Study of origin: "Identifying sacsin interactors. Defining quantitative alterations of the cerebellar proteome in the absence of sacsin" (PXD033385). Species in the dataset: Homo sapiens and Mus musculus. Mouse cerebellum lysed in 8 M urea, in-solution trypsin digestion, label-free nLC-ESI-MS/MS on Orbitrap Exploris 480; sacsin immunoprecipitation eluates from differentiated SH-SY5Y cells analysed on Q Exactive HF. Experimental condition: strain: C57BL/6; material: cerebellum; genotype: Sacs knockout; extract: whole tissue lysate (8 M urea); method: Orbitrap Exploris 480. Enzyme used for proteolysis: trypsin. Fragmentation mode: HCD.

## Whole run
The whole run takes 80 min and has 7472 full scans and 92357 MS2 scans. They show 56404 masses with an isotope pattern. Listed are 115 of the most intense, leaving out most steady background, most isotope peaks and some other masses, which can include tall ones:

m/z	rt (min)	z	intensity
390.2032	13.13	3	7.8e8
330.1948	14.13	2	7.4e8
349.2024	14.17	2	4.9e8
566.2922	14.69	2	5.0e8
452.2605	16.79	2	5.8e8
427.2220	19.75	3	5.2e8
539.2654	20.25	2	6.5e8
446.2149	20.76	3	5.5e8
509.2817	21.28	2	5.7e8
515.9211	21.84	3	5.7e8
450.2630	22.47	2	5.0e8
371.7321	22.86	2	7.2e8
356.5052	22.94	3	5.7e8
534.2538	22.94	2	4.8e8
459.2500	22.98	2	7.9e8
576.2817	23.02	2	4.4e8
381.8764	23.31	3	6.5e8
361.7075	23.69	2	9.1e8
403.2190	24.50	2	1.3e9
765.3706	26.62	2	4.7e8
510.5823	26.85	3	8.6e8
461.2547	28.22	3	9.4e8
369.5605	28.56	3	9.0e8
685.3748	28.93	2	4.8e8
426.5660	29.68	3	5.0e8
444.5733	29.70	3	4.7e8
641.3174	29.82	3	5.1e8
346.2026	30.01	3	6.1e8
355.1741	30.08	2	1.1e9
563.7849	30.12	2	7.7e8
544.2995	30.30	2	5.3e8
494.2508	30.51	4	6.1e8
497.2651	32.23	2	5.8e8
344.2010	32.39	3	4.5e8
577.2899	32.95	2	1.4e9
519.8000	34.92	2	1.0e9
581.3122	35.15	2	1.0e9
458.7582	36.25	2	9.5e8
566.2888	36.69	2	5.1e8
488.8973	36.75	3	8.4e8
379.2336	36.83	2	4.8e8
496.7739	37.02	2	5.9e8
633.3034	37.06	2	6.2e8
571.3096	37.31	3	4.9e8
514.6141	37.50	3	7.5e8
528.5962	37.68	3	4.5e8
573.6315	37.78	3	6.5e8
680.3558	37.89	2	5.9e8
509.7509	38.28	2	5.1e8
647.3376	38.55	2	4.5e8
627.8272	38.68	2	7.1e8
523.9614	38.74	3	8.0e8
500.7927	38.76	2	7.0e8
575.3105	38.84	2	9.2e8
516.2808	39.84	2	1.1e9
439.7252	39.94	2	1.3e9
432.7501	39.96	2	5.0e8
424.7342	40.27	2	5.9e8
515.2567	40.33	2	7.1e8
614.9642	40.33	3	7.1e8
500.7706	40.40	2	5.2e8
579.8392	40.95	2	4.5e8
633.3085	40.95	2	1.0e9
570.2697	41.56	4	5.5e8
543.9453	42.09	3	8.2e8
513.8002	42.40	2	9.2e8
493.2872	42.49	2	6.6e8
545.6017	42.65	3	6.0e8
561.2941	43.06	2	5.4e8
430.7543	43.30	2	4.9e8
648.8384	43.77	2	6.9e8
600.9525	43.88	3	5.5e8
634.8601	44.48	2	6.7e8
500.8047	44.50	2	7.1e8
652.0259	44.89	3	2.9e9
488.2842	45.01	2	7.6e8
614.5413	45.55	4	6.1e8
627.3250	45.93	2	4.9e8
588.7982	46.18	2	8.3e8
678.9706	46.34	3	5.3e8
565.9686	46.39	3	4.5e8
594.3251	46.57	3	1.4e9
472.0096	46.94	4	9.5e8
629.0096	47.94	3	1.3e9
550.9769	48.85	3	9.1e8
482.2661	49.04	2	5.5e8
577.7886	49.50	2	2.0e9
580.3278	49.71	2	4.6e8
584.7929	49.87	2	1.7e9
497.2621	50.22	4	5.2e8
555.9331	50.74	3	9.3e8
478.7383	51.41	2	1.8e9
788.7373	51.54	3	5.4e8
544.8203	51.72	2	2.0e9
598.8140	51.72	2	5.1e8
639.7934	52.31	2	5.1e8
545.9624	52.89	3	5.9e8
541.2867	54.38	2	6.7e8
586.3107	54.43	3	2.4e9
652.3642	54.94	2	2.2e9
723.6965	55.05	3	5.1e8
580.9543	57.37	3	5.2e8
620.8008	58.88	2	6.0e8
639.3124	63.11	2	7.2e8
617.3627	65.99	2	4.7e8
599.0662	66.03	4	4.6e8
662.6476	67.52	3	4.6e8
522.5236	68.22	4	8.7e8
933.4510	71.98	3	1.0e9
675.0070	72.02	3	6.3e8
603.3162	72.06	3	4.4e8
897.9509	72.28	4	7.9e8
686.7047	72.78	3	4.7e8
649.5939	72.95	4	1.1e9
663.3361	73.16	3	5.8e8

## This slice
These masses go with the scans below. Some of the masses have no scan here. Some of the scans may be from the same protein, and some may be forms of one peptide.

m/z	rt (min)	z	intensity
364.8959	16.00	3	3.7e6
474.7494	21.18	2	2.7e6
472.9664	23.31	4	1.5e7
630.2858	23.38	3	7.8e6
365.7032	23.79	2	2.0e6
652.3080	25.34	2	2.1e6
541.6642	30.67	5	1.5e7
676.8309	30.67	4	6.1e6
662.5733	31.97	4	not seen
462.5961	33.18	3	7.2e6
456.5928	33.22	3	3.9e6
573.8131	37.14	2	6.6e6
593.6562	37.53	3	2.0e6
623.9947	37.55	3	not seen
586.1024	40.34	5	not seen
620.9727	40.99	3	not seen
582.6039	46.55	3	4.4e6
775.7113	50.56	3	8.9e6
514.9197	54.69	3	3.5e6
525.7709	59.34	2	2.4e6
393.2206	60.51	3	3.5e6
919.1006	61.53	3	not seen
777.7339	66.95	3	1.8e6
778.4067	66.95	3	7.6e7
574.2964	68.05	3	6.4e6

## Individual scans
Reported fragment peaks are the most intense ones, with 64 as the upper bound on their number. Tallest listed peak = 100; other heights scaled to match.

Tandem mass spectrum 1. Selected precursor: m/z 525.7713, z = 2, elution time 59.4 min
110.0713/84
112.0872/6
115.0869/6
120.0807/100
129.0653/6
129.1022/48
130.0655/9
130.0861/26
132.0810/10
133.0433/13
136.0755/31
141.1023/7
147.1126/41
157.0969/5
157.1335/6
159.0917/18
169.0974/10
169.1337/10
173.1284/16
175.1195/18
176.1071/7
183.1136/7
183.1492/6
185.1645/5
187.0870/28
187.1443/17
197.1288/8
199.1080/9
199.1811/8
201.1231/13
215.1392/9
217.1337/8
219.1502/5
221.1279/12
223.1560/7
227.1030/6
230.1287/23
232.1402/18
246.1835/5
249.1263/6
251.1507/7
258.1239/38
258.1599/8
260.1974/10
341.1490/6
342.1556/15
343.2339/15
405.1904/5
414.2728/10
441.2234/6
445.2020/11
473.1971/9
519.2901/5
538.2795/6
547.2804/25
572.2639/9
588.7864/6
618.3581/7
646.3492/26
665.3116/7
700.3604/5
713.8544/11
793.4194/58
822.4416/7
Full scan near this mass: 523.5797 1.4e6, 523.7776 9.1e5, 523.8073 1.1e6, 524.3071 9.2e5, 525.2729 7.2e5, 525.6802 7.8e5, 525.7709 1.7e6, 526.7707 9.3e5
Matched peaks: 175.12 = y1 +R | 232.14 = y2 +G | 547.28 = y5 +SLD | 646.35 = y6 +V | 793.42 = y7 +F | 258.12 = b2 +AW | 405.19 = b3 +F | 230.13 = a2 | 112.09 = imm. R-NH3 | 120.08 = imm. F | 159.09 = imm. W
Peptide call: AWFVSLDGR
Probability: 0.98
Source protein: Protein FAM171A2 (Fam171a2, A2A699) (or a close relative)

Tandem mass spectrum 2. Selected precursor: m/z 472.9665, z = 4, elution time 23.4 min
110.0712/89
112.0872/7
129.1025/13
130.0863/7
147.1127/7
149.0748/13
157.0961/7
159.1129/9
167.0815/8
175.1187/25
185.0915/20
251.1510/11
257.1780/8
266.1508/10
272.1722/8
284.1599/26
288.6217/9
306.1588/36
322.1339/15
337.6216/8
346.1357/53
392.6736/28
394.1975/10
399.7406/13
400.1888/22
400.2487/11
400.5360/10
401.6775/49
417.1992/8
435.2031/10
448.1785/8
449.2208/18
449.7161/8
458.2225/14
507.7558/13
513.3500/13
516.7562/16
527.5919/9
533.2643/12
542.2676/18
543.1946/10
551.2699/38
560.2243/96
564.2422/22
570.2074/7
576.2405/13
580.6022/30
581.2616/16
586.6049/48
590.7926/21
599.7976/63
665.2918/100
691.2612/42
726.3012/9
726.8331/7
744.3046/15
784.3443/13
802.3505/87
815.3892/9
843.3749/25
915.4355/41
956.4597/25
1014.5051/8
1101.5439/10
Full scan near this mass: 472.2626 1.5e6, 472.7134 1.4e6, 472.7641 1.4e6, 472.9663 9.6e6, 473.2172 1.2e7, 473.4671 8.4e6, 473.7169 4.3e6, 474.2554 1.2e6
Matched peaks: 175.12 = y1 +R | 306.16 = y2 +M | 435.20 = y3 +E | 564.24 = y4 +E | 665.29 = y5 +T | 802.35 = y6 +H | 401.68 = y6(2+) | 915.44 = y7 +L | 458.22 = y7(2+) | 1014.51 = y8 +V | 507.76 = y8(2+) | 1101.54 = y9 +S | 551.27 = y9(2+) | 599.80 = y10(2+) +P | 533.26 = y13(3+) +RQD | 586.60 = y14(3+) +C(cam) | 448.18 = b3 +MC(cam)R | 576.24 = b4 +Q | 288.62 = b4(2+) | 691.26 = b5 +D | 346.14 = b5(2+) | 784.34 = y6-H2O | 392.67 = y6-H2O(2+) | 449.22 = y7-H2O(2+) | 542.27 = y9-H2O(2+) | 590.79 = y10-H2O(2+) | 337.62 = b5-NH3(2+) | 157.10 = internal-PS-CO | 167.08 = internal-PS-H2O | 185.09 = internal-PS | 251.15 = internal-LH | 266.15 = internal-PSV-H2O | 284.16 = internal-PSV | 560.22 = internal-C(cam)RQD | 110.07 = imm. H | 112.09 = imm. R-NH3
Peptide call: MC(cam)RQDPSVLHTEEMR
Probability: 0.99
Source protein: Hsc70-interacting protein (St13, Q99L47)

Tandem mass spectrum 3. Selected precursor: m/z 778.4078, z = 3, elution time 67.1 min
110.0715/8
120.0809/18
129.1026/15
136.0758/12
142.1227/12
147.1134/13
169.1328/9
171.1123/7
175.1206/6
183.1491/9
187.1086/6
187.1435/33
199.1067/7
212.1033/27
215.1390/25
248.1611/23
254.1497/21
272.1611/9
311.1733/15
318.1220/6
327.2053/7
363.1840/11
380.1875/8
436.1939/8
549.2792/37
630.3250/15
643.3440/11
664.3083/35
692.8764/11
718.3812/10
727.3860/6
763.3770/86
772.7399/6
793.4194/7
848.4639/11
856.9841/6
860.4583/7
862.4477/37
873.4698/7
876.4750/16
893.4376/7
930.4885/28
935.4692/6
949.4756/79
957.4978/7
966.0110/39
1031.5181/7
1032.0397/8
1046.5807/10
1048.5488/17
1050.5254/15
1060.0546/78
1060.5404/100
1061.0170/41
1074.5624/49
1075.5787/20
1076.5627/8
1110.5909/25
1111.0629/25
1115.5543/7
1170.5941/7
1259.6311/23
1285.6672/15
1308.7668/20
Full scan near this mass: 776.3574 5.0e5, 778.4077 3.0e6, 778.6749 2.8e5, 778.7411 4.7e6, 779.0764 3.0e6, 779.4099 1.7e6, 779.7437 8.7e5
Matched peaks: 175.12 = y1 +R | 436.19 = y3 +TC(cam) | 549.28 = y4 +L | 664.31 = y5 +D | 763.38 = y6 +V | 862.45 = y7 +V | 949.48 = y8 +S | 1048.55 = y9 +V | 1259.63 = y11 +PN | 630.33 = y11(2+) | 930.49 = y16(2+) | 966.01 = y17(2+) +A | 1031.52 = y18(2+) +M | 1060.05 = y19(2+) +G | 215.14 = b2 +LT | 272.16 = b3 +G | 876.48 = b8 | 1074.56 = b10 +PT | 1285.67 = b12 +PN | 643.34 = b12(2+) | 692.88 = b13(2+) +V | 318.12 = y2-NH3 | 957.50 = y17-NH3(2+) | 254.15 = b3-H2O | 727.39 = b14-H2O(2+) | 187.14 = a2 | 1046.58 = a10 | 772.74 = p-NH3(3+) | 171.11 = internal-PT-CO | 187.11 = internal-VS | 199.11 = internal-PT | 212.10 = internal-PN | 311.17 = internal-PNV | 120.08 = imm. F
Peptide call: LTGMAFRVPTPNVSVVDLTC(cam)R
Probability: 0.99
Source protein: Glyceraldehyde-3-phosphate dehydrogenase (Gapdh, P16858) (or a close relative)

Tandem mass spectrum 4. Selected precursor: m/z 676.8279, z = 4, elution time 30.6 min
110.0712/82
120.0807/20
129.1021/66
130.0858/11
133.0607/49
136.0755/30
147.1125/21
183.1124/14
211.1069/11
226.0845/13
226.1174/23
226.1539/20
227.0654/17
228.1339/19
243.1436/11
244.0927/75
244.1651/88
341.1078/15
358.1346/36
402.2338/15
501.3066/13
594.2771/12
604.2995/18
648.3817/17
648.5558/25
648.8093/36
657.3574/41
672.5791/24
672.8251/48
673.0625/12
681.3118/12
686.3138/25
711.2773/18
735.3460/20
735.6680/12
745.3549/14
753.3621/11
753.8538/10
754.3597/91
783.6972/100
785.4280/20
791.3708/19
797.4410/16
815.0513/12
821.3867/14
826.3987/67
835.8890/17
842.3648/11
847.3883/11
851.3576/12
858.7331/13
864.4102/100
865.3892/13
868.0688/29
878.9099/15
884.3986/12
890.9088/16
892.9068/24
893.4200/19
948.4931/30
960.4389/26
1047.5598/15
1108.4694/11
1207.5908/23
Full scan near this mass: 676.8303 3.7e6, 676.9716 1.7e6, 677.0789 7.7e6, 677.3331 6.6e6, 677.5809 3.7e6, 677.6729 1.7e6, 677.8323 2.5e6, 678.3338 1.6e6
Matched peaks: 147.11 = y1 +K | 244.17 = y2 +P | 402.23 = y4 +SA | 501.31 = y5 +V | 785.43 = y7 +HF | 948.49 = y8 +Y | 1047.56 = y9 +V | 1207.59 = y10 +C(cam) | 604.30 = y10(2+) | 672.83 = y11(2+) +H | 754.36 = y12(2+) +Y | 847.39 = y14(2+) +GE | 890.91 = y15(2+) +S | 594.28 = y15(3+) | 783.70 = y20(3+) | 826.40 = y21(3+) +K | 864.41 = y22(3+) +N | 648.56 = y22(4+) | 228.13 = b2 +IN | 878.91 = b15(2+) | 960.44 = b16(2+) +Y | 686.31 = b17(3+) +H | 129.10 = y1-H2O | 130.09 = y1-NH3 | 226.15 = y2-H2O | 745.35 = y12-H2O(2+) | 211.11 = b2-NH3 | 243.14 = internal-NK | 110.07 = imm. H | 120.08 = imm. F | 136.08 = imm. Y | 648.81 = y22(4+) isotope
Peptide call: INKPRAEDSGEYHC(cam)VYHFVSAPK
Probability: 0.99
Source protein: Neuroplastin (Nptn, P97300)

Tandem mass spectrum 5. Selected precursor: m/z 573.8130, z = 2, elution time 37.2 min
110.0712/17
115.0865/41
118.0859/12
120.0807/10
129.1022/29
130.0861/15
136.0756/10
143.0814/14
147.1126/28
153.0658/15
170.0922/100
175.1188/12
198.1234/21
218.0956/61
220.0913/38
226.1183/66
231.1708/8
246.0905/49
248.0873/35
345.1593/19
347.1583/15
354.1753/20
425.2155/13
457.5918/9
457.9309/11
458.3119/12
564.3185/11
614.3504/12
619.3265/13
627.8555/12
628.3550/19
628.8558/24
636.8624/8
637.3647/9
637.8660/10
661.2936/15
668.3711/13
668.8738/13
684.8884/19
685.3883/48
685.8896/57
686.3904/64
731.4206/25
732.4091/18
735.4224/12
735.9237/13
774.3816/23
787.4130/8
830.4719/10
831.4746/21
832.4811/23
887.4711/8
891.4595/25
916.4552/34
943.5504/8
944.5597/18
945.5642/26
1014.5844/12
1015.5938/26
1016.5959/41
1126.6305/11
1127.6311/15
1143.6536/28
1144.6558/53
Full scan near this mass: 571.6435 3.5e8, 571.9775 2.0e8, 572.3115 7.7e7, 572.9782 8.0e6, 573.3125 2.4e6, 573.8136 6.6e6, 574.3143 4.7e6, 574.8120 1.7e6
Matched peaks: 118.09 = y1 +V | 231.17 = y2 +I | 891.46 = y8 | 143.08 = b2 +AA | 787.41 = b8 | 916.46 = b9 +E | 115.09 = a2
Peptide call: AAIC(cam)SGKVEIV
Probability: 0.85
Not ruled out: none of these, probability 0.15
Source protein: Glyceraldehyde-3-phosphate dehydrogenase (Gapdh, P16858)

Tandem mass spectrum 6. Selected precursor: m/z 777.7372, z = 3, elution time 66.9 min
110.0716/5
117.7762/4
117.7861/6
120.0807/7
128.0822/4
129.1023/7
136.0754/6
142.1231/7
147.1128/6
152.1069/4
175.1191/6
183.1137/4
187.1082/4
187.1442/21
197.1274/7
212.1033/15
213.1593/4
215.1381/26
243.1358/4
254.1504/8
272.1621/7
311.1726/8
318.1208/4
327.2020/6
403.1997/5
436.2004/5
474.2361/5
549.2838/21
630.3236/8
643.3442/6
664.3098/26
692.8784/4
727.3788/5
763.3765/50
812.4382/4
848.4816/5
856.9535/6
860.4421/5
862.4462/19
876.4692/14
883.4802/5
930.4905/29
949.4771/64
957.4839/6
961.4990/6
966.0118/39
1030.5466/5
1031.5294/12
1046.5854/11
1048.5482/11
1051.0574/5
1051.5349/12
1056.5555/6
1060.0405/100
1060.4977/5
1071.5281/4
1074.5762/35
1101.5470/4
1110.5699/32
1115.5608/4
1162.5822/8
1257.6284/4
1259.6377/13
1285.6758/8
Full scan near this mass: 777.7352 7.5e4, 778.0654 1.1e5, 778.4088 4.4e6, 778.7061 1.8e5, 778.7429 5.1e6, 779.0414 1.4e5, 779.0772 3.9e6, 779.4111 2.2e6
Relative to scan 3, this peptide measures about 2.01 Da lighter. Shared peaks include that scan's y6, y7, y8, y9, y11, y11(2+), y16(2+) and y17(2+).
Matched peaks: 175.12 = y1 +R | 436.20 = y3 +TC(cam) | 549.28 = y4 +L | 664.31 = y5 +D | 763.38 = y6 +V | 862.45 = y7 +V | 949.48 = y8 +S | 1048.55 = y9 +V | 1162.58 = y10 +N | 1259.64 = y11 +P | 630.32 = y11(2+) | 856.95 = y15(2+) | 930.49 = y16(2+) +F | 966.01 = y17(2+) +A | 197.13 = b2 +LT(-h2o) | 254.15 = b3 +G | 318.12 = y2-NH3 | 1030.55 = y9-H2O | 1031.53 = y9-NH3 | 957.48 = y17-NH3(2+) | 187.11 = internal-VS | 187.14 = internal-LT-CO | 212.10 = internal-PN | 215.14 = internal-LT | 311.17 = internal-PNV | 120.08 = imm. F
Peptide call: LT(-h2o)GM(ox)AFRVPTPNVSVVDLTC(cam)R
Probability: 0.75
Not ruled out: none of these, probability 0.25
Source protein: Glyceraldehyde-3-phosphate dehydrogenase (Gapdh, P16858) (or a close relative), if the peptide is right

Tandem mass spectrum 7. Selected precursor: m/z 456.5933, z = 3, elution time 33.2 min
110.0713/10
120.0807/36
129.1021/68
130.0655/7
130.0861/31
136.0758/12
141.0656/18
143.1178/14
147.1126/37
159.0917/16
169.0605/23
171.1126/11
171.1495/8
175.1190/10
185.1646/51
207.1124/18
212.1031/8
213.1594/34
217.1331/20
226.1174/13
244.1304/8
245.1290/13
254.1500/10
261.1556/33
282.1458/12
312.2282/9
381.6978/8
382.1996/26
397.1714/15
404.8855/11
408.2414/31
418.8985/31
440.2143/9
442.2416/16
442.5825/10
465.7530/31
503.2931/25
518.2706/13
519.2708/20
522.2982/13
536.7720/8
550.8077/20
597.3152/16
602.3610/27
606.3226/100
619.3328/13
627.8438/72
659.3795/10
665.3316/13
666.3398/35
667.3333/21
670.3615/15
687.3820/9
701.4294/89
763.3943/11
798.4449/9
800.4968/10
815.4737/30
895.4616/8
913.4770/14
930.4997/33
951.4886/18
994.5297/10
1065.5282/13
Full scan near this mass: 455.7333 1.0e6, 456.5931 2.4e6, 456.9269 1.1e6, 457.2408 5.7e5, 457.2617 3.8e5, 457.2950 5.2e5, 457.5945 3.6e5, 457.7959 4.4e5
Matched peaks: 147.11 = y1 +K | 261.16 = y2 +N | 659.38 = y5 +RIE | 815.47 = y7 +GV | 408.24 = y7(2+) | 930.50 = y8 +D | 465.75 = y8(2+) | 522.30 = y9(2+) +L | 550.81 = y10(2+) +G | 627.84 = y12(2+) +AT(-h2o) | 418.90 = y12(3+) | 129.10 = y1-H2O | 130.09 = y1-NH3 | 244.13 = y2-NH3 | 798.44 = y7-NH3 | 913.48 = y8-NH3 | 619.33 = y12-NH3(2+) | 212.10 = internal-AT(-h2o)G | 254.15 = internal-T(-h2o)GL
Peptide call: LAT(-h2o)GLDGVRIENK
Probability: 0.90
Source protein: Opioid binding protein/cell adhesion molecule-like (Opcml, G5E8G3)

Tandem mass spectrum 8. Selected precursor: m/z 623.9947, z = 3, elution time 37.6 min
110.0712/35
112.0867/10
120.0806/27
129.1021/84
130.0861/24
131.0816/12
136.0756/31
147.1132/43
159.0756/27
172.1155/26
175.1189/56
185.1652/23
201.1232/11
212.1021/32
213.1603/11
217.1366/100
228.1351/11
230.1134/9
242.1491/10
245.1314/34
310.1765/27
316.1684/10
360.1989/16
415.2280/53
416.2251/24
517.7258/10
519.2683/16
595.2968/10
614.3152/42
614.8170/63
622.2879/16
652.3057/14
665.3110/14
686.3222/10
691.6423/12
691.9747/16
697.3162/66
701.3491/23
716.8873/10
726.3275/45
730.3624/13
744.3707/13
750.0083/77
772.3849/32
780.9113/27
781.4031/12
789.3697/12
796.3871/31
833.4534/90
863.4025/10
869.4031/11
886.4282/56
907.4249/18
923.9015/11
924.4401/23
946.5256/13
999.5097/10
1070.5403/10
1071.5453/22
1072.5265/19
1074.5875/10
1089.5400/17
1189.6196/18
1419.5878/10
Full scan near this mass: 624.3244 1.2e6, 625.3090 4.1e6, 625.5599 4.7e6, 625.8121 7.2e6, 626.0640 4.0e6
Matched peaks: 147.11 = y1 +K | 310.18 = y2 +Y | 796.39 = y6 | 924.44 = y7 +Q | 519.27 = y8(2+) +L | 833.45 = b7 | 946.53 = b8 +L | 1074.59 = b9 +Q | 1189.62 = b10 +D | 780.91 = b13(2+) +KNE | 129.10 = y1-H2O | 130.09 = y1-NH3 | 907.42 = y7-NH3 | 772.38 = b13-NH3(2+) | 112.09 = imm. R-NH3 | 120.08 = imm. F | 136.08 = imm. Y
Peptide call: IRLFTSDLQDKNEYK
Probability: 0.90
Source protein: Nucleoporin Nup37 (Nup37, Q9CWU9)

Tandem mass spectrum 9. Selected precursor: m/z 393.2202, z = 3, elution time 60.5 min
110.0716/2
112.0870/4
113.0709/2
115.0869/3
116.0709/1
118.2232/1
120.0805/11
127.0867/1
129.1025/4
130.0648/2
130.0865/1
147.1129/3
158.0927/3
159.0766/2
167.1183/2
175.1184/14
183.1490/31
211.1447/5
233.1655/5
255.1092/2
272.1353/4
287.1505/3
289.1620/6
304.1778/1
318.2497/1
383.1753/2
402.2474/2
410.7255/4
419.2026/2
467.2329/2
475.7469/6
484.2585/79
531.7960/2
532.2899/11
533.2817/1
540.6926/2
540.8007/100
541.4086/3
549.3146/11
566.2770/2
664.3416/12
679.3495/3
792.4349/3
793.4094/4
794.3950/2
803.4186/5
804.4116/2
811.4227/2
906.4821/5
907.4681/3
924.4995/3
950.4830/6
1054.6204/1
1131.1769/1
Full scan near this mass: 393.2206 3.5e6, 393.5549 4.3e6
Matched peaks: 175.12 = y1 +R | 289.16 = y2 +N | 402.25 = y3 +L | 549.31 = y4 +F | 664.34 = y5 +D | 410.73 = y6(2+) +R | 484.26 = y7(2+) +F | 540.80 = y8(2+) +I | 211.14 = b2 +PI | 158.09 = y1-NH3 | 272.14 = y2-NH3 | 532.29 = y4-NH3 | 803.42 = y6-NH3 | 950.48 = y7-NH3 | 475.75 = y7-NH3(2+) | 531.80 = y8-H2O(2+) | 183.15 = a2 | 304.18 = internal-FR | 419.20 = internal-FRD | 112.09 = imm. R-NH3 | 120.08 = imm. F
Peptide call: PIFRDFLNR
Probability: 0.99
Source protein: Serine/threonine-protein kinase PAK 2 (Pak2, Q8CIN4)

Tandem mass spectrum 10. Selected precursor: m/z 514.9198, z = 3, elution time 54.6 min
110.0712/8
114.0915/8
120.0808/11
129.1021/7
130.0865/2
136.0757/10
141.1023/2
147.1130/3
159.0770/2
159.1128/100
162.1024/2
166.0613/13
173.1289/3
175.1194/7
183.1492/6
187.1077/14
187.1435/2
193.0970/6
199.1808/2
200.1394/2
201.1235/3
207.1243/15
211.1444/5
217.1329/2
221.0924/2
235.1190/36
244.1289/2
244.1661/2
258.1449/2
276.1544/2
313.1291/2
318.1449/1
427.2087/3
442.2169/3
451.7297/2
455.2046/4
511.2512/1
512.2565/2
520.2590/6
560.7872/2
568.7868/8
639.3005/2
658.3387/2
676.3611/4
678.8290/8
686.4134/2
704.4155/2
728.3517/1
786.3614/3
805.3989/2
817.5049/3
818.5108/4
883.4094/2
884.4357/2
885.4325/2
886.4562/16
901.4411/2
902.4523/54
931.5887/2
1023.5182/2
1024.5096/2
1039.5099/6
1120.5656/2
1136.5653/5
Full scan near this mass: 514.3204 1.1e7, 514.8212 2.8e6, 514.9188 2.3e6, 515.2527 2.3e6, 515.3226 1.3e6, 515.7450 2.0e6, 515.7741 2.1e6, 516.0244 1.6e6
Matched peaks: 175.12 = y1 +R | 676.36 = y4 +W(ox)IW | 805.40 = y5 +E | 902.45 = y6 +P | 451.73 = y6(2+) | 1039.51 = y7 +H | 520.26 = y7(2+) | 1136.57 = y8 +P | 568.79 = y8(2+) | 678.83 = y10(2+) +GY | 187.11 = b2 +SV | 244.13 = b3 +G | 884.44 = y6-H2O | 885.43 = y6-NH3 | 511.25 = y7-H2O(2+) | 159.11 = a2 | 193.10 = internal-GY-CO | 207.12 = internal-PH-CO | 221.09 = internal-GY | 235.12 = internal-PH | 318.14 = internal-GYP | 455.20 = internal-GYPH | 110.07 = imm. H | 136.08 = imm. Y
Peptide call: SVGYPHPEW(ox)IWR
Probability: 0.35
Not ruled out: SVGYPHPEWIW(ox)R, probability 0.35; none of these, probability 0.30
The fragments leave the site open.
Source protein: Neuroplastin (Nptn, P97300), if the peptide is right

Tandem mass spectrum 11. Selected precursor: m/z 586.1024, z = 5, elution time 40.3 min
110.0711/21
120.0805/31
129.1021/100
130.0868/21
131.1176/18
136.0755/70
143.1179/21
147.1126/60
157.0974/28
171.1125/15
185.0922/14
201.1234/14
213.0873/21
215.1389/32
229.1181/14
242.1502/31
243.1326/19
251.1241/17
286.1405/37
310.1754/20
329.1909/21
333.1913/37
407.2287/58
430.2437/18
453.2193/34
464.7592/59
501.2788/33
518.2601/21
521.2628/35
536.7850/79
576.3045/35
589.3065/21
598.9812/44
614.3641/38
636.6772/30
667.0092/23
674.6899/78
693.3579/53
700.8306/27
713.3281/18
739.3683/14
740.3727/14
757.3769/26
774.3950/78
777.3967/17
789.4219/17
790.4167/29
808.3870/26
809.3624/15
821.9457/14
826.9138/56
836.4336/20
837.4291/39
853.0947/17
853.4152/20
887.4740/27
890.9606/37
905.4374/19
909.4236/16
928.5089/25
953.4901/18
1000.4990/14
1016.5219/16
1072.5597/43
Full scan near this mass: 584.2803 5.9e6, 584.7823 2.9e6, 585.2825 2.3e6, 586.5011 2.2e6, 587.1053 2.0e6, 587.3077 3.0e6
Matched peaks: 147.11 = y1 +K | 310.18 = y2 +Y | 407.23 = y3 +P | 693.36 = y6 +SAQ | 808.39 = y7 +D | 905.44 = y8 +P | 453.22 = y8(2+) | 853.09 = y23(3+) | 242.15 = b2 +LQ | 598.98 = b16(3+) | 636.68 = b17(3+) +I | 674.69 = b18(3+) +N | 774.40 = b21(3+) +PDS | 129.10 = y1-H2O | 130.09 = y1-NH3 | 518.26 = y4-NH3 | 136.08 = imm. Y
Peptide call: LQKPNAAIRDCDRAIEINPDSAQPYK
Probability: 0.90
Source protein: Hsc70-interacting protein (St13, Q99L47) (or a close relative)

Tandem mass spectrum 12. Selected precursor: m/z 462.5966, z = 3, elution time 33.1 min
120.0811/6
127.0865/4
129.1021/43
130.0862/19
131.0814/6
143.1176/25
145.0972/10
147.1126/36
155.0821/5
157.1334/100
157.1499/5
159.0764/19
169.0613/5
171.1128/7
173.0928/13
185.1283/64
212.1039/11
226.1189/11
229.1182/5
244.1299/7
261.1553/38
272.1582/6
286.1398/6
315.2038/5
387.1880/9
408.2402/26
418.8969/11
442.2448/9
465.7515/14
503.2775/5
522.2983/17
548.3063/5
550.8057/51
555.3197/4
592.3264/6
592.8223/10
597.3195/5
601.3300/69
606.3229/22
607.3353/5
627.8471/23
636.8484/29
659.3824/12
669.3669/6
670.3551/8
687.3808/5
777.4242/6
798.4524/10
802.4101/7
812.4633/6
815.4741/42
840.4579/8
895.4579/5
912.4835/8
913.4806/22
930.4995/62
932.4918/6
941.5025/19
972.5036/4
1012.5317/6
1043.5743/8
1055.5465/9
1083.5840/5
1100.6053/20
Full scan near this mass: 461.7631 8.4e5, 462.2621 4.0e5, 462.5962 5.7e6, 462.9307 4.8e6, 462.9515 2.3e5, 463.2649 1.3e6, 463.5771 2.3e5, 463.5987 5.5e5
Relative to scan 7, the neutral mass is about 18.01 Da heavier. The peaks in common include that scan's y2, y5, y7, y7(2+), y8, y8(2+), y9(2+) and y10(2+). Shifted by that mass, divided by the ion's charge: that scan's y12(2+) to 636.85.
Matched peaks: 147.11 = y1 +K | 261.16 = y2 +N | 131.08 = y2(2+) | 503.28 = y4 +IE | 659.38 = y5 +R | 815.47 = y7 +GV | 408.24 = y7(2+) | 930.50 = y8 +D | 465.75 = y8(2+) | 1043.57 = y9 +L | 522.30 = y9(2+) | 1100.61 = y10 +G | 550.81 = y10(2+) | 601.33 = y11(2+) +T | 636.85 = y12(2+) +A | 185.13 = b2 +LA | 129.10 = y1-H2O | 130.09 = y1-NH3 | 244.13 = y2-NH3 | 798.45 = y7-NH3 | 912.48 = y8-H2O | 913.48 = y8-NH3 | 1083.58 = y10-NH3 | 592.33 = y11-H2O(2+) | 592.82 = y11-NH3(2+) | 627.85 = y12-H2O(2+) | 157.13 = a2 | 143.12 = internal-GL-CO | 145.10 = internal-AT-CO | 155.08 = internal-AT-H2O | 159.08 = internal-TG | 171.11 = internal-GL | 173.09 = internal-AT | 229.12 = internal-LD | 272.16 = internal-TGL | 286.14 = internal-GLD | 387.19 = internal-TGLD
Peptide call: LATGLDGVRIENK
Probability: 0.99
Source protein: Opioid binding protein/cell adhesion molecule-like (Opcml, G5E8G3)

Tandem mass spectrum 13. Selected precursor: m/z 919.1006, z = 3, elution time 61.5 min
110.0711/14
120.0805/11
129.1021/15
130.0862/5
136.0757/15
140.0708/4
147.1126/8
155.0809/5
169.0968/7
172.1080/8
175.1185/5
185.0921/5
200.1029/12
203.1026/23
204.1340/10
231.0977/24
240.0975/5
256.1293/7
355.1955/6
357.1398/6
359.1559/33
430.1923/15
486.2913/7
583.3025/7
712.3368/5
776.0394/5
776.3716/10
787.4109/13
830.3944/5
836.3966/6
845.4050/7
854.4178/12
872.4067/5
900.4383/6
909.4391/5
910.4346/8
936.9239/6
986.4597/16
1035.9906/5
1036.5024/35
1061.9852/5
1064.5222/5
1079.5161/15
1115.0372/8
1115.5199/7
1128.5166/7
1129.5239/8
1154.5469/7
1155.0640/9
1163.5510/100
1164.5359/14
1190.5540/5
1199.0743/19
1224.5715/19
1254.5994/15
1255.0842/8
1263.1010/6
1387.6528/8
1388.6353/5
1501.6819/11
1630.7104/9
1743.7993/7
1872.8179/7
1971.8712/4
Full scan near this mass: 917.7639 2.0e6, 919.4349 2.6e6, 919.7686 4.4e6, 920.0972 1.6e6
Matched peaks: 147.11 = y1 +K | 204.13 = y2 +G | 1036.50 = y9 | 1224.57 = y11 +GM | 1501.68 = y13 +NY | 1630.71 = y14 +E | 1743.80 = y15 +L | 872.41 = y15(2+) | 936.92 = y16(2+) +E | 986.46 = y17(2+) +V | 1035.99 = y18(2+) +V | 1079.52 = y19(2+) +S | 1115.04 = y20(2+) +A | 1163.55 = y21(2+) +P | 1199.07 = y22(2+) +A | 1263.10 = y23(2+) +Q | 231.10 = b2 +TE | 359.16 = b3 +Q | 430.19 = b4 +A | 1154.55 = b21(2+) | 129.10 = y1-H2O | 130.09 = y1-NH3 | 1190.55 = y22-NH3(2+) | 203.10 = a2 | 169.10 = internal-AP | 172.11 = internal-QA-CO | 200.10 = internal-QA | 256.13 = internal-PAS | 355.20 = internal-PASV | 120.08 = imm. F | 136.08 = imm. Y
Peptide call: TEQAPASVVELENYGMPFSRTEDGK
Probability: 0.99
Source protein: Succinate dehydrogenase [ubiquinone] flavoprotein subunit, mitochondrial (Sdha, Q8K2B3)

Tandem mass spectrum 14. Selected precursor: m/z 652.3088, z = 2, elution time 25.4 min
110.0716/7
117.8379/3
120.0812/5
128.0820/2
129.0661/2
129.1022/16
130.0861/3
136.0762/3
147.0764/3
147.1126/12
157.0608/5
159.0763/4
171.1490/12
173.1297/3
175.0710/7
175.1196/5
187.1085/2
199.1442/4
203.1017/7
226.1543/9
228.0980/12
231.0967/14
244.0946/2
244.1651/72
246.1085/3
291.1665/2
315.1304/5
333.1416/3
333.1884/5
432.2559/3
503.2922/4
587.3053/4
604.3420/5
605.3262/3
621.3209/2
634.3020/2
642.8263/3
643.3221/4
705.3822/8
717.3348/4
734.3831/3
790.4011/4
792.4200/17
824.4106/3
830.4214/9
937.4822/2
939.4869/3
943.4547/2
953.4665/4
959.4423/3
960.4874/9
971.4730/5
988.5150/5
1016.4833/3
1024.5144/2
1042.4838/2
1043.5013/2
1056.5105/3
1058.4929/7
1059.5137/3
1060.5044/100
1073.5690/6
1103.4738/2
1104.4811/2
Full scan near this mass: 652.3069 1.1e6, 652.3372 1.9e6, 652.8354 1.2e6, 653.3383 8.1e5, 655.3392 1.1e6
Matched peaks: nothing assigned
Peptide call: no confident match

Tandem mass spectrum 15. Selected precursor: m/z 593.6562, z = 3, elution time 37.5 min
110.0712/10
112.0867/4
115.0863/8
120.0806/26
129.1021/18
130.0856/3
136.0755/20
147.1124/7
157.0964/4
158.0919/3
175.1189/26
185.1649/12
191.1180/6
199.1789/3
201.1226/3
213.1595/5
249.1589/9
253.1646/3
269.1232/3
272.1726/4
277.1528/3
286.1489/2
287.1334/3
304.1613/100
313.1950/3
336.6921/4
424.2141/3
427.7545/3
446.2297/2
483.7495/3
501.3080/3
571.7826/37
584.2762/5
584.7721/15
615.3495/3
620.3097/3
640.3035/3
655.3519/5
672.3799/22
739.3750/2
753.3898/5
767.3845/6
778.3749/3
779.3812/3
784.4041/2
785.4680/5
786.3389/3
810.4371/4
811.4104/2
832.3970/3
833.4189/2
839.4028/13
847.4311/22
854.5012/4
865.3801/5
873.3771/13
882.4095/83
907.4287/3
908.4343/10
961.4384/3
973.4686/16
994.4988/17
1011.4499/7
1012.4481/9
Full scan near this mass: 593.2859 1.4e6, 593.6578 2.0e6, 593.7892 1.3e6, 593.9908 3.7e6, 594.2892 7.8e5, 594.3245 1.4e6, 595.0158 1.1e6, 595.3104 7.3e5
Matched peaks: 175.12 = y1 +R | 272.17 = y2 +P | 501.31 = y4 +TK | 615.35 = y5 +N | 672.38 = y6 +G | 336.69 = y6(2+) | 785.47 = y7 +L | 847.43 = b7 | 424.21 = b7(2+) | 994.50 = b8 +F | 158.09 = y1-NH3 | 655.35 = y6-NH3 | 199.18 = a2 | 112.09 = imm. R-NH3 | 120.08 = imm. F | 136.08 = imm. Y
Peptide call: ILREYGDFLGNTKPR
Probability: 0.99
Source protein: Proton-coupled zinc antiporter SLC30A9, mitochondrial (Slc30a9, Q5IRJ6)

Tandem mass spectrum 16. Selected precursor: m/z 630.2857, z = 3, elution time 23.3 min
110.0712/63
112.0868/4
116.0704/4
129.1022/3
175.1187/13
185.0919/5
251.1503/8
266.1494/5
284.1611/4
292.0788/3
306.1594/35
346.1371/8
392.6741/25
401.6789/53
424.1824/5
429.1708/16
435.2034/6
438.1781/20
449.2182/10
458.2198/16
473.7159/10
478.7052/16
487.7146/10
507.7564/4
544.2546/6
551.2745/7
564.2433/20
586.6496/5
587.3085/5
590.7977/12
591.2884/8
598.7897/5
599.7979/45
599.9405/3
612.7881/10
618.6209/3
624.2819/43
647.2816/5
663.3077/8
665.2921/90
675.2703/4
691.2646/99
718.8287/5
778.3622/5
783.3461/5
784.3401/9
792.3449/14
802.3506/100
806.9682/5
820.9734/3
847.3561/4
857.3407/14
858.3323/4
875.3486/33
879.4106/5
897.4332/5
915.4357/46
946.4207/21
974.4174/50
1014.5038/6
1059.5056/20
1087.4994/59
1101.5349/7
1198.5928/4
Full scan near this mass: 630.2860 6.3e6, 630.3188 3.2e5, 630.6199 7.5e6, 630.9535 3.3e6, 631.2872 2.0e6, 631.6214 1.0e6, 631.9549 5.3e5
Same neutral mass as scan 2, in a different charge state and at about the same time. Recurring here: that scan's y6(2+), y7, y7(2+), y8, y8(2+), y9, y9(2+) and y10(2+).
Matched peaks: 175.12 = y1 +R | 306.16 = y2 +M | 435.20 = y3 +E | 564.24 = y4 +E | 665.29 = y5 +T | 802.35 = y6 +H | 401.68 = y6(2+) | 915.44 = y7 +L | 458.22 = y7(2+) | 1014.50 = y8 +V | 507.76 = y8(2+) | 1101.53 = y9 +S | 551.27 = y9(2+) | 1198.59 = y10 +P | 599.80 = y10(2+) | 879.41 = y14(2+) | 292.08 = b2 +MC(cam) | 691.26 = b5 +RQD | 346.14 = b5(2+) | 875.35 = b7 +PS | 438.18 = b7(2+) | 974.42 = b8 +V | 487.71 = b8(2+) | 1087.50 = b9 +L | 544.25 = b9(2+) | 612.79 = b10(2+) +H | 663.31 = b11(2+) +T | 792.34 = b13(2+) +EE | 647.28 = y5-H2O | 784.34 = y6-H2O | 392.67 = y6-H2O(2+) | 449.22 = y7-H2O(2+) | 590.80 = y10-H2O(2+) | 591.29 = y10-NH3(2+) | 857.34 = b7-H2O | 429.17 = b7-H2O(2+) | 478.71 = b8-H2O(2+) | 718.83 = b12-H2O(2+) | 783.35 = b13-H2O(2+) | 847.36 = a7 | 946.42 = a8 | 1059.51 = a9 | 624.28 = p-H2O(3+) | 185.09 = internal-PS | 251.15 = internal-LH | 266.15 = internal-PSV-H2O | 284.16 = internal-PSV | 110.07 = imm. H | 112.09 = imm. R-NH3
Peptide call: MC(cam)RQDPSVLHTEEMR
Probability: 0.99
Source protein: Hsc70-interacting protein (St13, Q99L47)

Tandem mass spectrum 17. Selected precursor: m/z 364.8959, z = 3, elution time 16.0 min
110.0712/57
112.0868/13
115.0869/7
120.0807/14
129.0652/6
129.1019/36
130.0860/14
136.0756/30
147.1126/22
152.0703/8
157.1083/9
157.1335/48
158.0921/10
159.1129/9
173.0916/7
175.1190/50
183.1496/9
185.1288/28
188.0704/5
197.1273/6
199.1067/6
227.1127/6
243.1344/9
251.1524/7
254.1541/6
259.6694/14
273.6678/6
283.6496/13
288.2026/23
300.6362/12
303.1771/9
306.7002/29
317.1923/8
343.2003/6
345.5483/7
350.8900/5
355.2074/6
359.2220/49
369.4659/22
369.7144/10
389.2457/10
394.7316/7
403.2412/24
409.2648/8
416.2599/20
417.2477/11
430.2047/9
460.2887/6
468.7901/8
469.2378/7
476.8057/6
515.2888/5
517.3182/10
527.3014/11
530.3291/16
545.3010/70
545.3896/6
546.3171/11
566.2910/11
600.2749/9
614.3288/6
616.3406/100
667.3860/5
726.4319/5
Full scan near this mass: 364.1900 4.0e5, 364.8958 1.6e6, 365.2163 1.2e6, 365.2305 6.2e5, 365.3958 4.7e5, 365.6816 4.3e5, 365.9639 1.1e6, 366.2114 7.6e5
Matched peaks: 175.12 = y1 +R | 288.20 = y2 +L | 417.25 = y3 +E | 530.33 = y4 +L | 667.39 = y5 +H | 468.79 = y7(2+) +RI | 157.11 = b2(2+) +RR | 403.24 = b6(2+) | 158.09 = y1-NH3 | 409.26 = b3-NH3 | 273.67 = b4-NH3(2+) | 394.73 = b6-NH3(2+) | 359.22 = p-NH3(3+) | 110.07 = imm. H | 112.09 = imm. R-NH3
Peptide call: RRIHLELR
Probability: 0.99
Source protein: Acidic leucine-rich nuclear phosphoprotein 32 family member B (Anp32b, Q9EST5) (or a close relative)

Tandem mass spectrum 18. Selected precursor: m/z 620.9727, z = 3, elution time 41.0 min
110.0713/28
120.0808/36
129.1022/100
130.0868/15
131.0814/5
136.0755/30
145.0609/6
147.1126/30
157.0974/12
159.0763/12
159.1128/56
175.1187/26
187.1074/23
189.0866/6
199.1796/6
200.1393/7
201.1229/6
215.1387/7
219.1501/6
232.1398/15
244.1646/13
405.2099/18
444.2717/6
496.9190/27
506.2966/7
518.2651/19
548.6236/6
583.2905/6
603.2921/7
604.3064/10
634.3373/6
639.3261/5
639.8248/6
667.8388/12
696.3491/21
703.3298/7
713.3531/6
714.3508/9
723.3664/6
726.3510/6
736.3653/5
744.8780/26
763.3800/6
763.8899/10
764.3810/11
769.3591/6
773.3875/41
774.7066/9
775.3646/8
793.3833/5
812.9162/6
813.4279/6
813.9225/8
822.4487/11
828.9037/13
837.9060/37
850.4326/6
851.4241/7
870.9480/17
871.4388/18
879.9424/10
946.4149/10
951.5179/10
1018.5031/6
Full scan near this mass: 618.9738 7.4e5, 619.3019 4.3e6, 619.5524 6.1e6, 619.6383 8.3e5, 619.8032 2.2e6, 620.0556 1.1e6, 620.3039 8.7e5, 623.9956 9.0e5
Matched peaks: 175.12 = y1 +R | 518.27 = y8(2+) | 639.33 = y10(2+) +LE | 667.84 = y11(2+) +G | 696.35 = y12(2+) +G | 744.88 = y13(2+) +P | 773.39 = y14(2+) +G | 837.91 = y15(2+) +E | 187.11 = b2 +SV | 1018.50 = y8-NH3 | 736.37 = y13-NH3(2+) | 764.38 = y14-H2O(2+) | 828.90 = y15-H2O(2+) | 159.11 = a2 | 136.08 = imm. Y | 639.82 = y10(2+) isotope
Peptide call: SVEGPGGLEPSLDEYRR
Probability: 0.99
Source protein: Protein FAM171A2 (Fam171a2, A2A699)

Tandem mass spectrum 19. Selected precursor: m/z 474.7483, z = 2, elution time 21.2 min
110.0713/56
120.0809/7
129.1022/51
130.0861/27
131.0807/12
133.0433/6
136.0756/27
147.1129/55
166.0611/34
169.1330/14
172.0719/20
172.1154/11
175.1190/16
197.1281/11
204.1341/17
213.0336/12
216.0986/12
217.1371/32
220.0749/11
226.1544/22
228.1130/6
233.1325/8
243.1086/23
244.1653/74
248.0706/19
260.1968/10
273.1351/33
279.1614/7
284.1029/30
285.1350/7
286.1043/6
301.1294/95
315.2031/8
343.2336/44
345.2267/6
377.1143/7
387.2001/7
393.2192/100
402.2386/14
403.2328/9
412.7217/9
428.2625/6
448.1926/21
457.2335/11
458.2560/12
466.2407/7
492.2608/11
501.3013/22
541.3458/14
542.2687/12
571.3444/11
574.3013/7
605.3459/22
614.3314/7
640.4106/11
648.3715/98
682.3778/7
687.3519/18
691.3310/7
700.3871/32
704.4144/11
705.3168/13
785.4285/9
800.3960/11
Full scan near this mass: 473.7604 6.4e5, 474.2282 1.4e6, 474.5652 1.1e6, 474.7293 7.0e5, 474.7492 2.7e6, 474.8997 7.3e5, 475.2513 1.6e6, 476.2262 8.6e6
Relative to scan 4, this peptide measures about 1755.80 Da lighter. The peaks in common include scan 4's y1, y2, y4, y5 and y7.
Matched peaks: 147.11 = y1 +K | 244.17 = y2 +P | 315.20 = y3 +A | 402.24 = y4 +S | 501.30 = y5 +V | 648.37 = y6 +F | 785.43 = y7 +H | 393.22 = y7(2+) | 301.13 = b2 +YH | 448.19 = b3 +F | 129.10 = y1-H2O | 130.09 = y1-NH3 | 226.15 = y2-H2O | 273.14 = a2 | 466.24 = p-NH3(2+) | 285.14 = internal-HF | 110.07 = imm. H | 120.08 = imm. F | 136.08 = imm. Y
Peptide call: YHFVSAPK
Probability: 0.99
Source protein: Neuroplastin (Nptn, P97300)

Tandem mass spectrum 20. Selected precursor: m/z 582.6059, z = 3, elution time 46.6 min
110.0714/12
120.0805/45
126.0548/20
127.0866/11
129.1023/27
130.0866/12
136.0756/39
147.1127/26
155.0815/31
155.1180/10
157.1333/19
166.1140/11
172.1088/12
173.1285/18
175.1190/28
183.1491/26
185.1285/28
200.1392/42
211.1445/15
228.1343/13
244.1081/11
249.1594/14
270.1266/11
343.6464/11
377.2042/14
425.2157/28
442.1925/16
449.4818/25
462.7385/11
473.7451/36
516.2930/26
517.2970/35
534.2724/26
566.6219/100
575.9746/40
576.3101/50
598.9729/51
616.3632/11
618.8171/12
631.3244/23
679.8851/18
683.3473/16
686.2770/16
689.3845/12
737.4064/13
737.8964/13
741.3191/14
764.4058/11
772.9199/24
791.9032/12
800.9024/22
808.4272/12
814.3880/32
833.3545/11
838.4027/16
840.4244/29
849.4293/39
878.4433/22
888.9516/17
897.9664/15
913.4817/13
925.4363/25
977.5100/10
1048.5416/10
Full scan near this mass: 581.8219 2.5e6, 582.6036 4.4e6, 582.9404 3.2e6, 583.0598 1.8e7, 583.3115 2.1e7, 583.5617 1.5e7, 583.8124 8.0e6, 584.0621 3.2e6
Matched peaks: 147.11 = y1 +K | 683.35 = y6 | 814.39 = y7 +M | 442.19 = b5 | 686.28 = b7 +PM(ox) | 833.35 = b8 +F | 129.10 = y1-H2O | 130.09 = y1-NH3 | 228.13 = a3 | 110.07 = imm. H | 120.08 = imm. F
Peptide call: PSADAPM(ox)FVMGVNHEK
Probability: 0.70
Not ruled out: none of these, probability 0.30
Source protein: Glyceraldehyde-3-phosphate dehydrogenase (Gapdh, P16858), if the peptide is right

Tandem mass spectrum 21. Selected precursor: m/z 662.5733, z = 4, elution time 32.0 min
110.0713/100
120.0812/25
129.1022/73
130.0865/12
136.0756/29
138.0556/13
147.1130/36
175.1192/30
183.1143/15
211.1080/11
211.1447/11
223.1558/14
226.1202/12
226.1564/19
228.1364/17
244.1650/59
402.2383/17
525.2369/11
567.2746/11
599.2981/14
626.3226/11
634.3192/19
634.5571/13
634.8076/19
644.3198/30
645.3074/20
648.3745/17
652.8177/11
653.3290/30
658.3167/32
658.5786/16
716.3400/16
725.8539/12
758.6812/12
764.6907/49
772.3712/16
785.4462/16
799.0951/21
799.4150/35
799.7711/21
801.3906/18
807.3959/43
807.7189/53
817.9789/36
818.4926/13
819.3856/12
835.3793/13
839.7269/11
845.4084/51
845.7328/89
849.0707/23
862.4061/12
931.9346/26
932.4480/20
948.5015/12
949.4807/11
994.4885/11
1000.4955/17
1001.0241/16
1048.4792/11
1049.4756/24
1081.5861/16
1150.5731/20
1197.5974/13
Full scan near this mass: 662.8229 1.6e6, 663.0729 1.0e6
Relative to scan 4, the neutral mass is about 57.02 Da lighter. The peaks in common include scan 4's b2, y1, y2, y4, y7 and y8. Shifted by that mass, divided by the ion's charge: that scan's b16(2+) to 931.93, y10 to 1150.57, y11(2+) to 644.32, y12(2+) to 725.85, y15(2+) to 862.41.
Matched peaks: 147.11 = y1 +K | 244.17 = y2 +P | 402.24 = y4 +SA | 648.37 = y6 +FV | 785.45 = y7 +H | 948.50 = y8 +Y | 1150.57 = y10 +CV | 644.32 = y11(2+) +H | 725.85 = y12(2+) +Y | 862.41 = y15(2+) +SGE | 764.69 = y20(3+) | 807.40 = y21(3+) +K | 845.41 = y22(3+) +N | 228.14 = b2 +IN | 1197.60 = b11 | 599.30 = b11(2+) | 567.27 = b15(3+) | 931.93 = b16(2+) +Y | 716.34 = b18(3+) +HF | 129.10 = y1-H2O | 130.09 = y1-NH3 | 226.16 = y2-H2O | 211.11 = b2-NH3 | 994.49 = b9-NH3 | 658.32 = p-NH3(4+) | 110.07 = imm. H | 120.08 = imm. F | 136.08 = imm. Y
Peptide call: INKPRAEDSGEYHCVYHFVSAPK
Probability: 0.99
Source protein: Neuroplastin (Nptn, P97300)

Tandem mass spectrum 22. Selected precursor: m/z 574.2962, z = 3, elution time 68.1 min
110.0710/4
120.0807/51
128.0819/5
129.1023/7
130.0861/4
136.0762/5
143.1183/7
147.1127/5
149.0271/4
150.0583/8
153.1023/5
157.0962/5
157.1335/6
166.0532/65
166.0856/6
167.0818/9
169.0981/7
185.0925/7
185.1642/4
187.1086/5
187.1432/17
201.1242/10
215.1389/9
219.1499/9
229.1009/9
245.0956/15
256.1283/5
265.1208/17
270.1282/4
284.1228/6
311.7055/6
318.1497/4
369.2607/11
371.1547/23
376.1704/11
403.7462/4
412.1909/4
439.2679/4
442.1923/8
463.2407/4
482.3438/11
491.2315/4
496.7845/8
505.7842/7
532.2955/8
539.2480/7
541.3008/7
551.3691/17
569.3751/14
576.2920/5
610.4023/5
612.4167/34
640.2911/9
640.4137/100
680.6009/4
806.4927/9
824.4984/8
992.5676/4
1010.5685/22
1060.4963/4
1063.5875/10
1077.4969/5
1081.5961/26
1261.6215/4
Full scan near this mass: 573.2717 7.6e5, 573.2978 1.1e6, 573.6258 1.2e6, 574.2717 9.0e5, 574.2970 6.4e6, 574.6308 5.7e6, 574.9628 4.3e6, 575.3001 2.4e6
Matched peaks: 166.05 = y1 +M(ox) | 265.12 = y2 +V | 412.19 = y3 +F | 640.29 = y5 +PM | 369.26 = b3 +RVI | 482.34 = b4 +I | 569.38 = b5 +S | 640.41 = b6 +A | 824.50 = b8 +PS | 1010.57 = b10 +AD | 505.78 = b10(2+) | 1081.60 = b11 +A | 541.30 = b11(2+) | 201.12 = y2-CH4SO | 120.08 = b2-NH3(2+) | 551.37 = b5-H2O | 311.71 = b6-H2O(2+) | 806.49 = b8-H2O | 403.75 = b8-H2O(2+) | 439.27 = b9-H2O(2+) | 992.57 = b10-H2O | 496.78 = b10-H2O(2+) | 1063.59 = b11-H2O | 532.30 = b11-H2O(2+) | 612.42 = a6 | 157.10 = internal-PS-CO | 167.08 = internal-PS-H2O | 169.10 = internal-AP | 185.09 = internal-PS | 229.10 = internal-PM | 256.13 = internal-SAP | 284.12 = internal-DAP | 371.15 = internal-PSAD | 376.17 = internal-PMF | 442.19 = internal-PSADA | 539.25 = internal-PSADAP
Peptide call: RVIISAPSADAPMFVM(ox)
Probability: 0.99
Source protein: Glyceraldehyde-3-phosphate dehydrogenase (Gapdh, P16858)

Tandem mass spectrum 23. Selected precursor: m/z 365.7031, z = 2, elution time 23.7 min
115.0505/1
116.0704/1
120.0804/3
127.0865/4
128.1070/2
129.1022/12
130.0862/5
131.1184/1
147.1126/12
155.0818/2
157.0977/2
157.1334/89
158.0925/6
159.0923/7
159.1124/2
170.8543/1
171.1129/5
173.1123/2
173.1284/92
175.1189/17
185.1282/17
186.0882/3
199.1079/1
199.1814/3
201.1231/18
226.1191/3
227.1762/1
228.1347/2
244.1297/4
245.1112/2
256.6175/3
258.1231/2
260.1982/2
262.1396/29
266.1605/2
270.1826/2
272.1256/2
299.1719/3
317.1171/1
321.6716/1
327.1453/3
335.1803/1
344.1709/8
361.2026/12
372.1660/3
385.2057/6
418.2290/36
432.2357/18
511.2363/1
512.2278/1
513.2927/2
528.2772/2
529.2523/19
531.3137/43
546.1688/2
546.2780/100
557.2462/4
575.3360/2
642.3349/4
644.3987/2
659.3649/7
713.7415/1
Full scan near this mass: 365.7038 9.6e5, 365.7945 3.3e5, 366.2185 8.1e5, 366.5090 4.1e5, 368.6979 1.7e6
Matched peaks: nothing assigned
Peptide call: unidentified

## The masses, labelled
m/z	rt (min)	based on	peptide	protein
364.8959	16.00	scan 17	RRIHLELR	Anp32b (or a close relative)
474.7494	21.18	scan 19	YHFVSAPK	Nptn
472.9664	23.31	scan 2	MC(cam)RQDPSVLHTEEMR	St13
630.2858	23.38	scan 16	MC(cam)RQDPSVLHTEEMR	St13
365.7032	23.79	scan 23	unknown	-
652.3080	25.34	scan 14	unknown	-
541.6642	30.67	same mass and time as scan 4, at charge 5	INKPRAEDSGEYHC(cam)VYHFVSAPK	Nptn
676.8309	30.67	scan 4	INKPRAEDSGEYHC(cam)VYHFVSAPK	Nptn
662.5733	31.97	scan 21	INKPRAEDSGEYHCVYHFVSAPK	Nptn
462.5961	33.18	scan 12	LATGLDGVRIENK	Opcml
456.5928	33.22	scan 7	LAT(-h2o)GLDGVRIENK	Opcml
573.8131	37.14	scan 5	AAIC(cam)SGKVEIV	Gapdh
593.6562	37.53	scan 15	ILREYGDFLGNTKPR	Slc30a9
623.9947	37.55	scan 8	IRLFTSDLQDKNEYK	Nup37
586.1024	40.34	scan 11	LQKPNAAIRDCDRAIEINPDSAQPYK	St13 (or a close relative)
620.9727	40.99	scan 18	SVEGPGGLEPSLDEYRR	Fam171a2
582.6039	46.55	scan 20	PSADAPM(ox)FVMGVNHEK (uncertain)	Gapdh, if the peptide is right
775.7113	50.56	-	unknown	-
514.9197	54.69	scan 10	SVGYPHPEW(ox)IWR (only a guess)	Nptn, if the peptide is right
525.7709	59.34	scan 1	AWFVSLDGR	Fam171a2 (or a close relative)
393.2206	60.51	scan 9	PIFRDFLNR	Pak2
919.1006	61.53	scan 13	TEQAPASVVELENYGMPFSRTEDGK	Sdha
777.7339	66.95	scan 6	LT(-h2o)GM(ox)AFRVPTPNVSVVDLTC(cam)R (uncertain)	Gapdh (or a close relative), if the peptide is right
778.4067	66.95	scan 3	LTGMAFRVPTPNVSVVDLTC(cam)R	Gapdh (or a close relative)
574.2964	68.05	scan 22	RVIISAPSADAPMFVM(ox)	Gapdh

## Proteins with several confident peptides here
- Scans 1 and 18: 2 peptides of Protein FAM171A2 (Fam171a2, A2A699). These scans cover residues 445-461 and 650-658 of its 822 residues. 1 of the peptides could also come from a close relative.
- Scans 2, 11 and 16: 2 peptides of Hsc70-interacting protein (St13, Q99L47). These scans cover residues 15-29 and 160-185 of its 371 residues. 1 of the peptides could also come from a close relative.
- Scans 3, 5 and 22: 3 peptides of Glyceraldehyde-3-phosphate dehydrogenase (Gapdh, P16858). These scans cover residues 19-29, 116-131 and 226-246 of its 333 residues. 1 of the peptides could also come from a close relative. Scans 6 and 20 may belong here too.
- Scans 4, 19 and 21: 2 peptides of Neuroplastin (Nptn, P97300). These scans cover residues 204-226 of its 397 residues. Scan 10 may belong here too.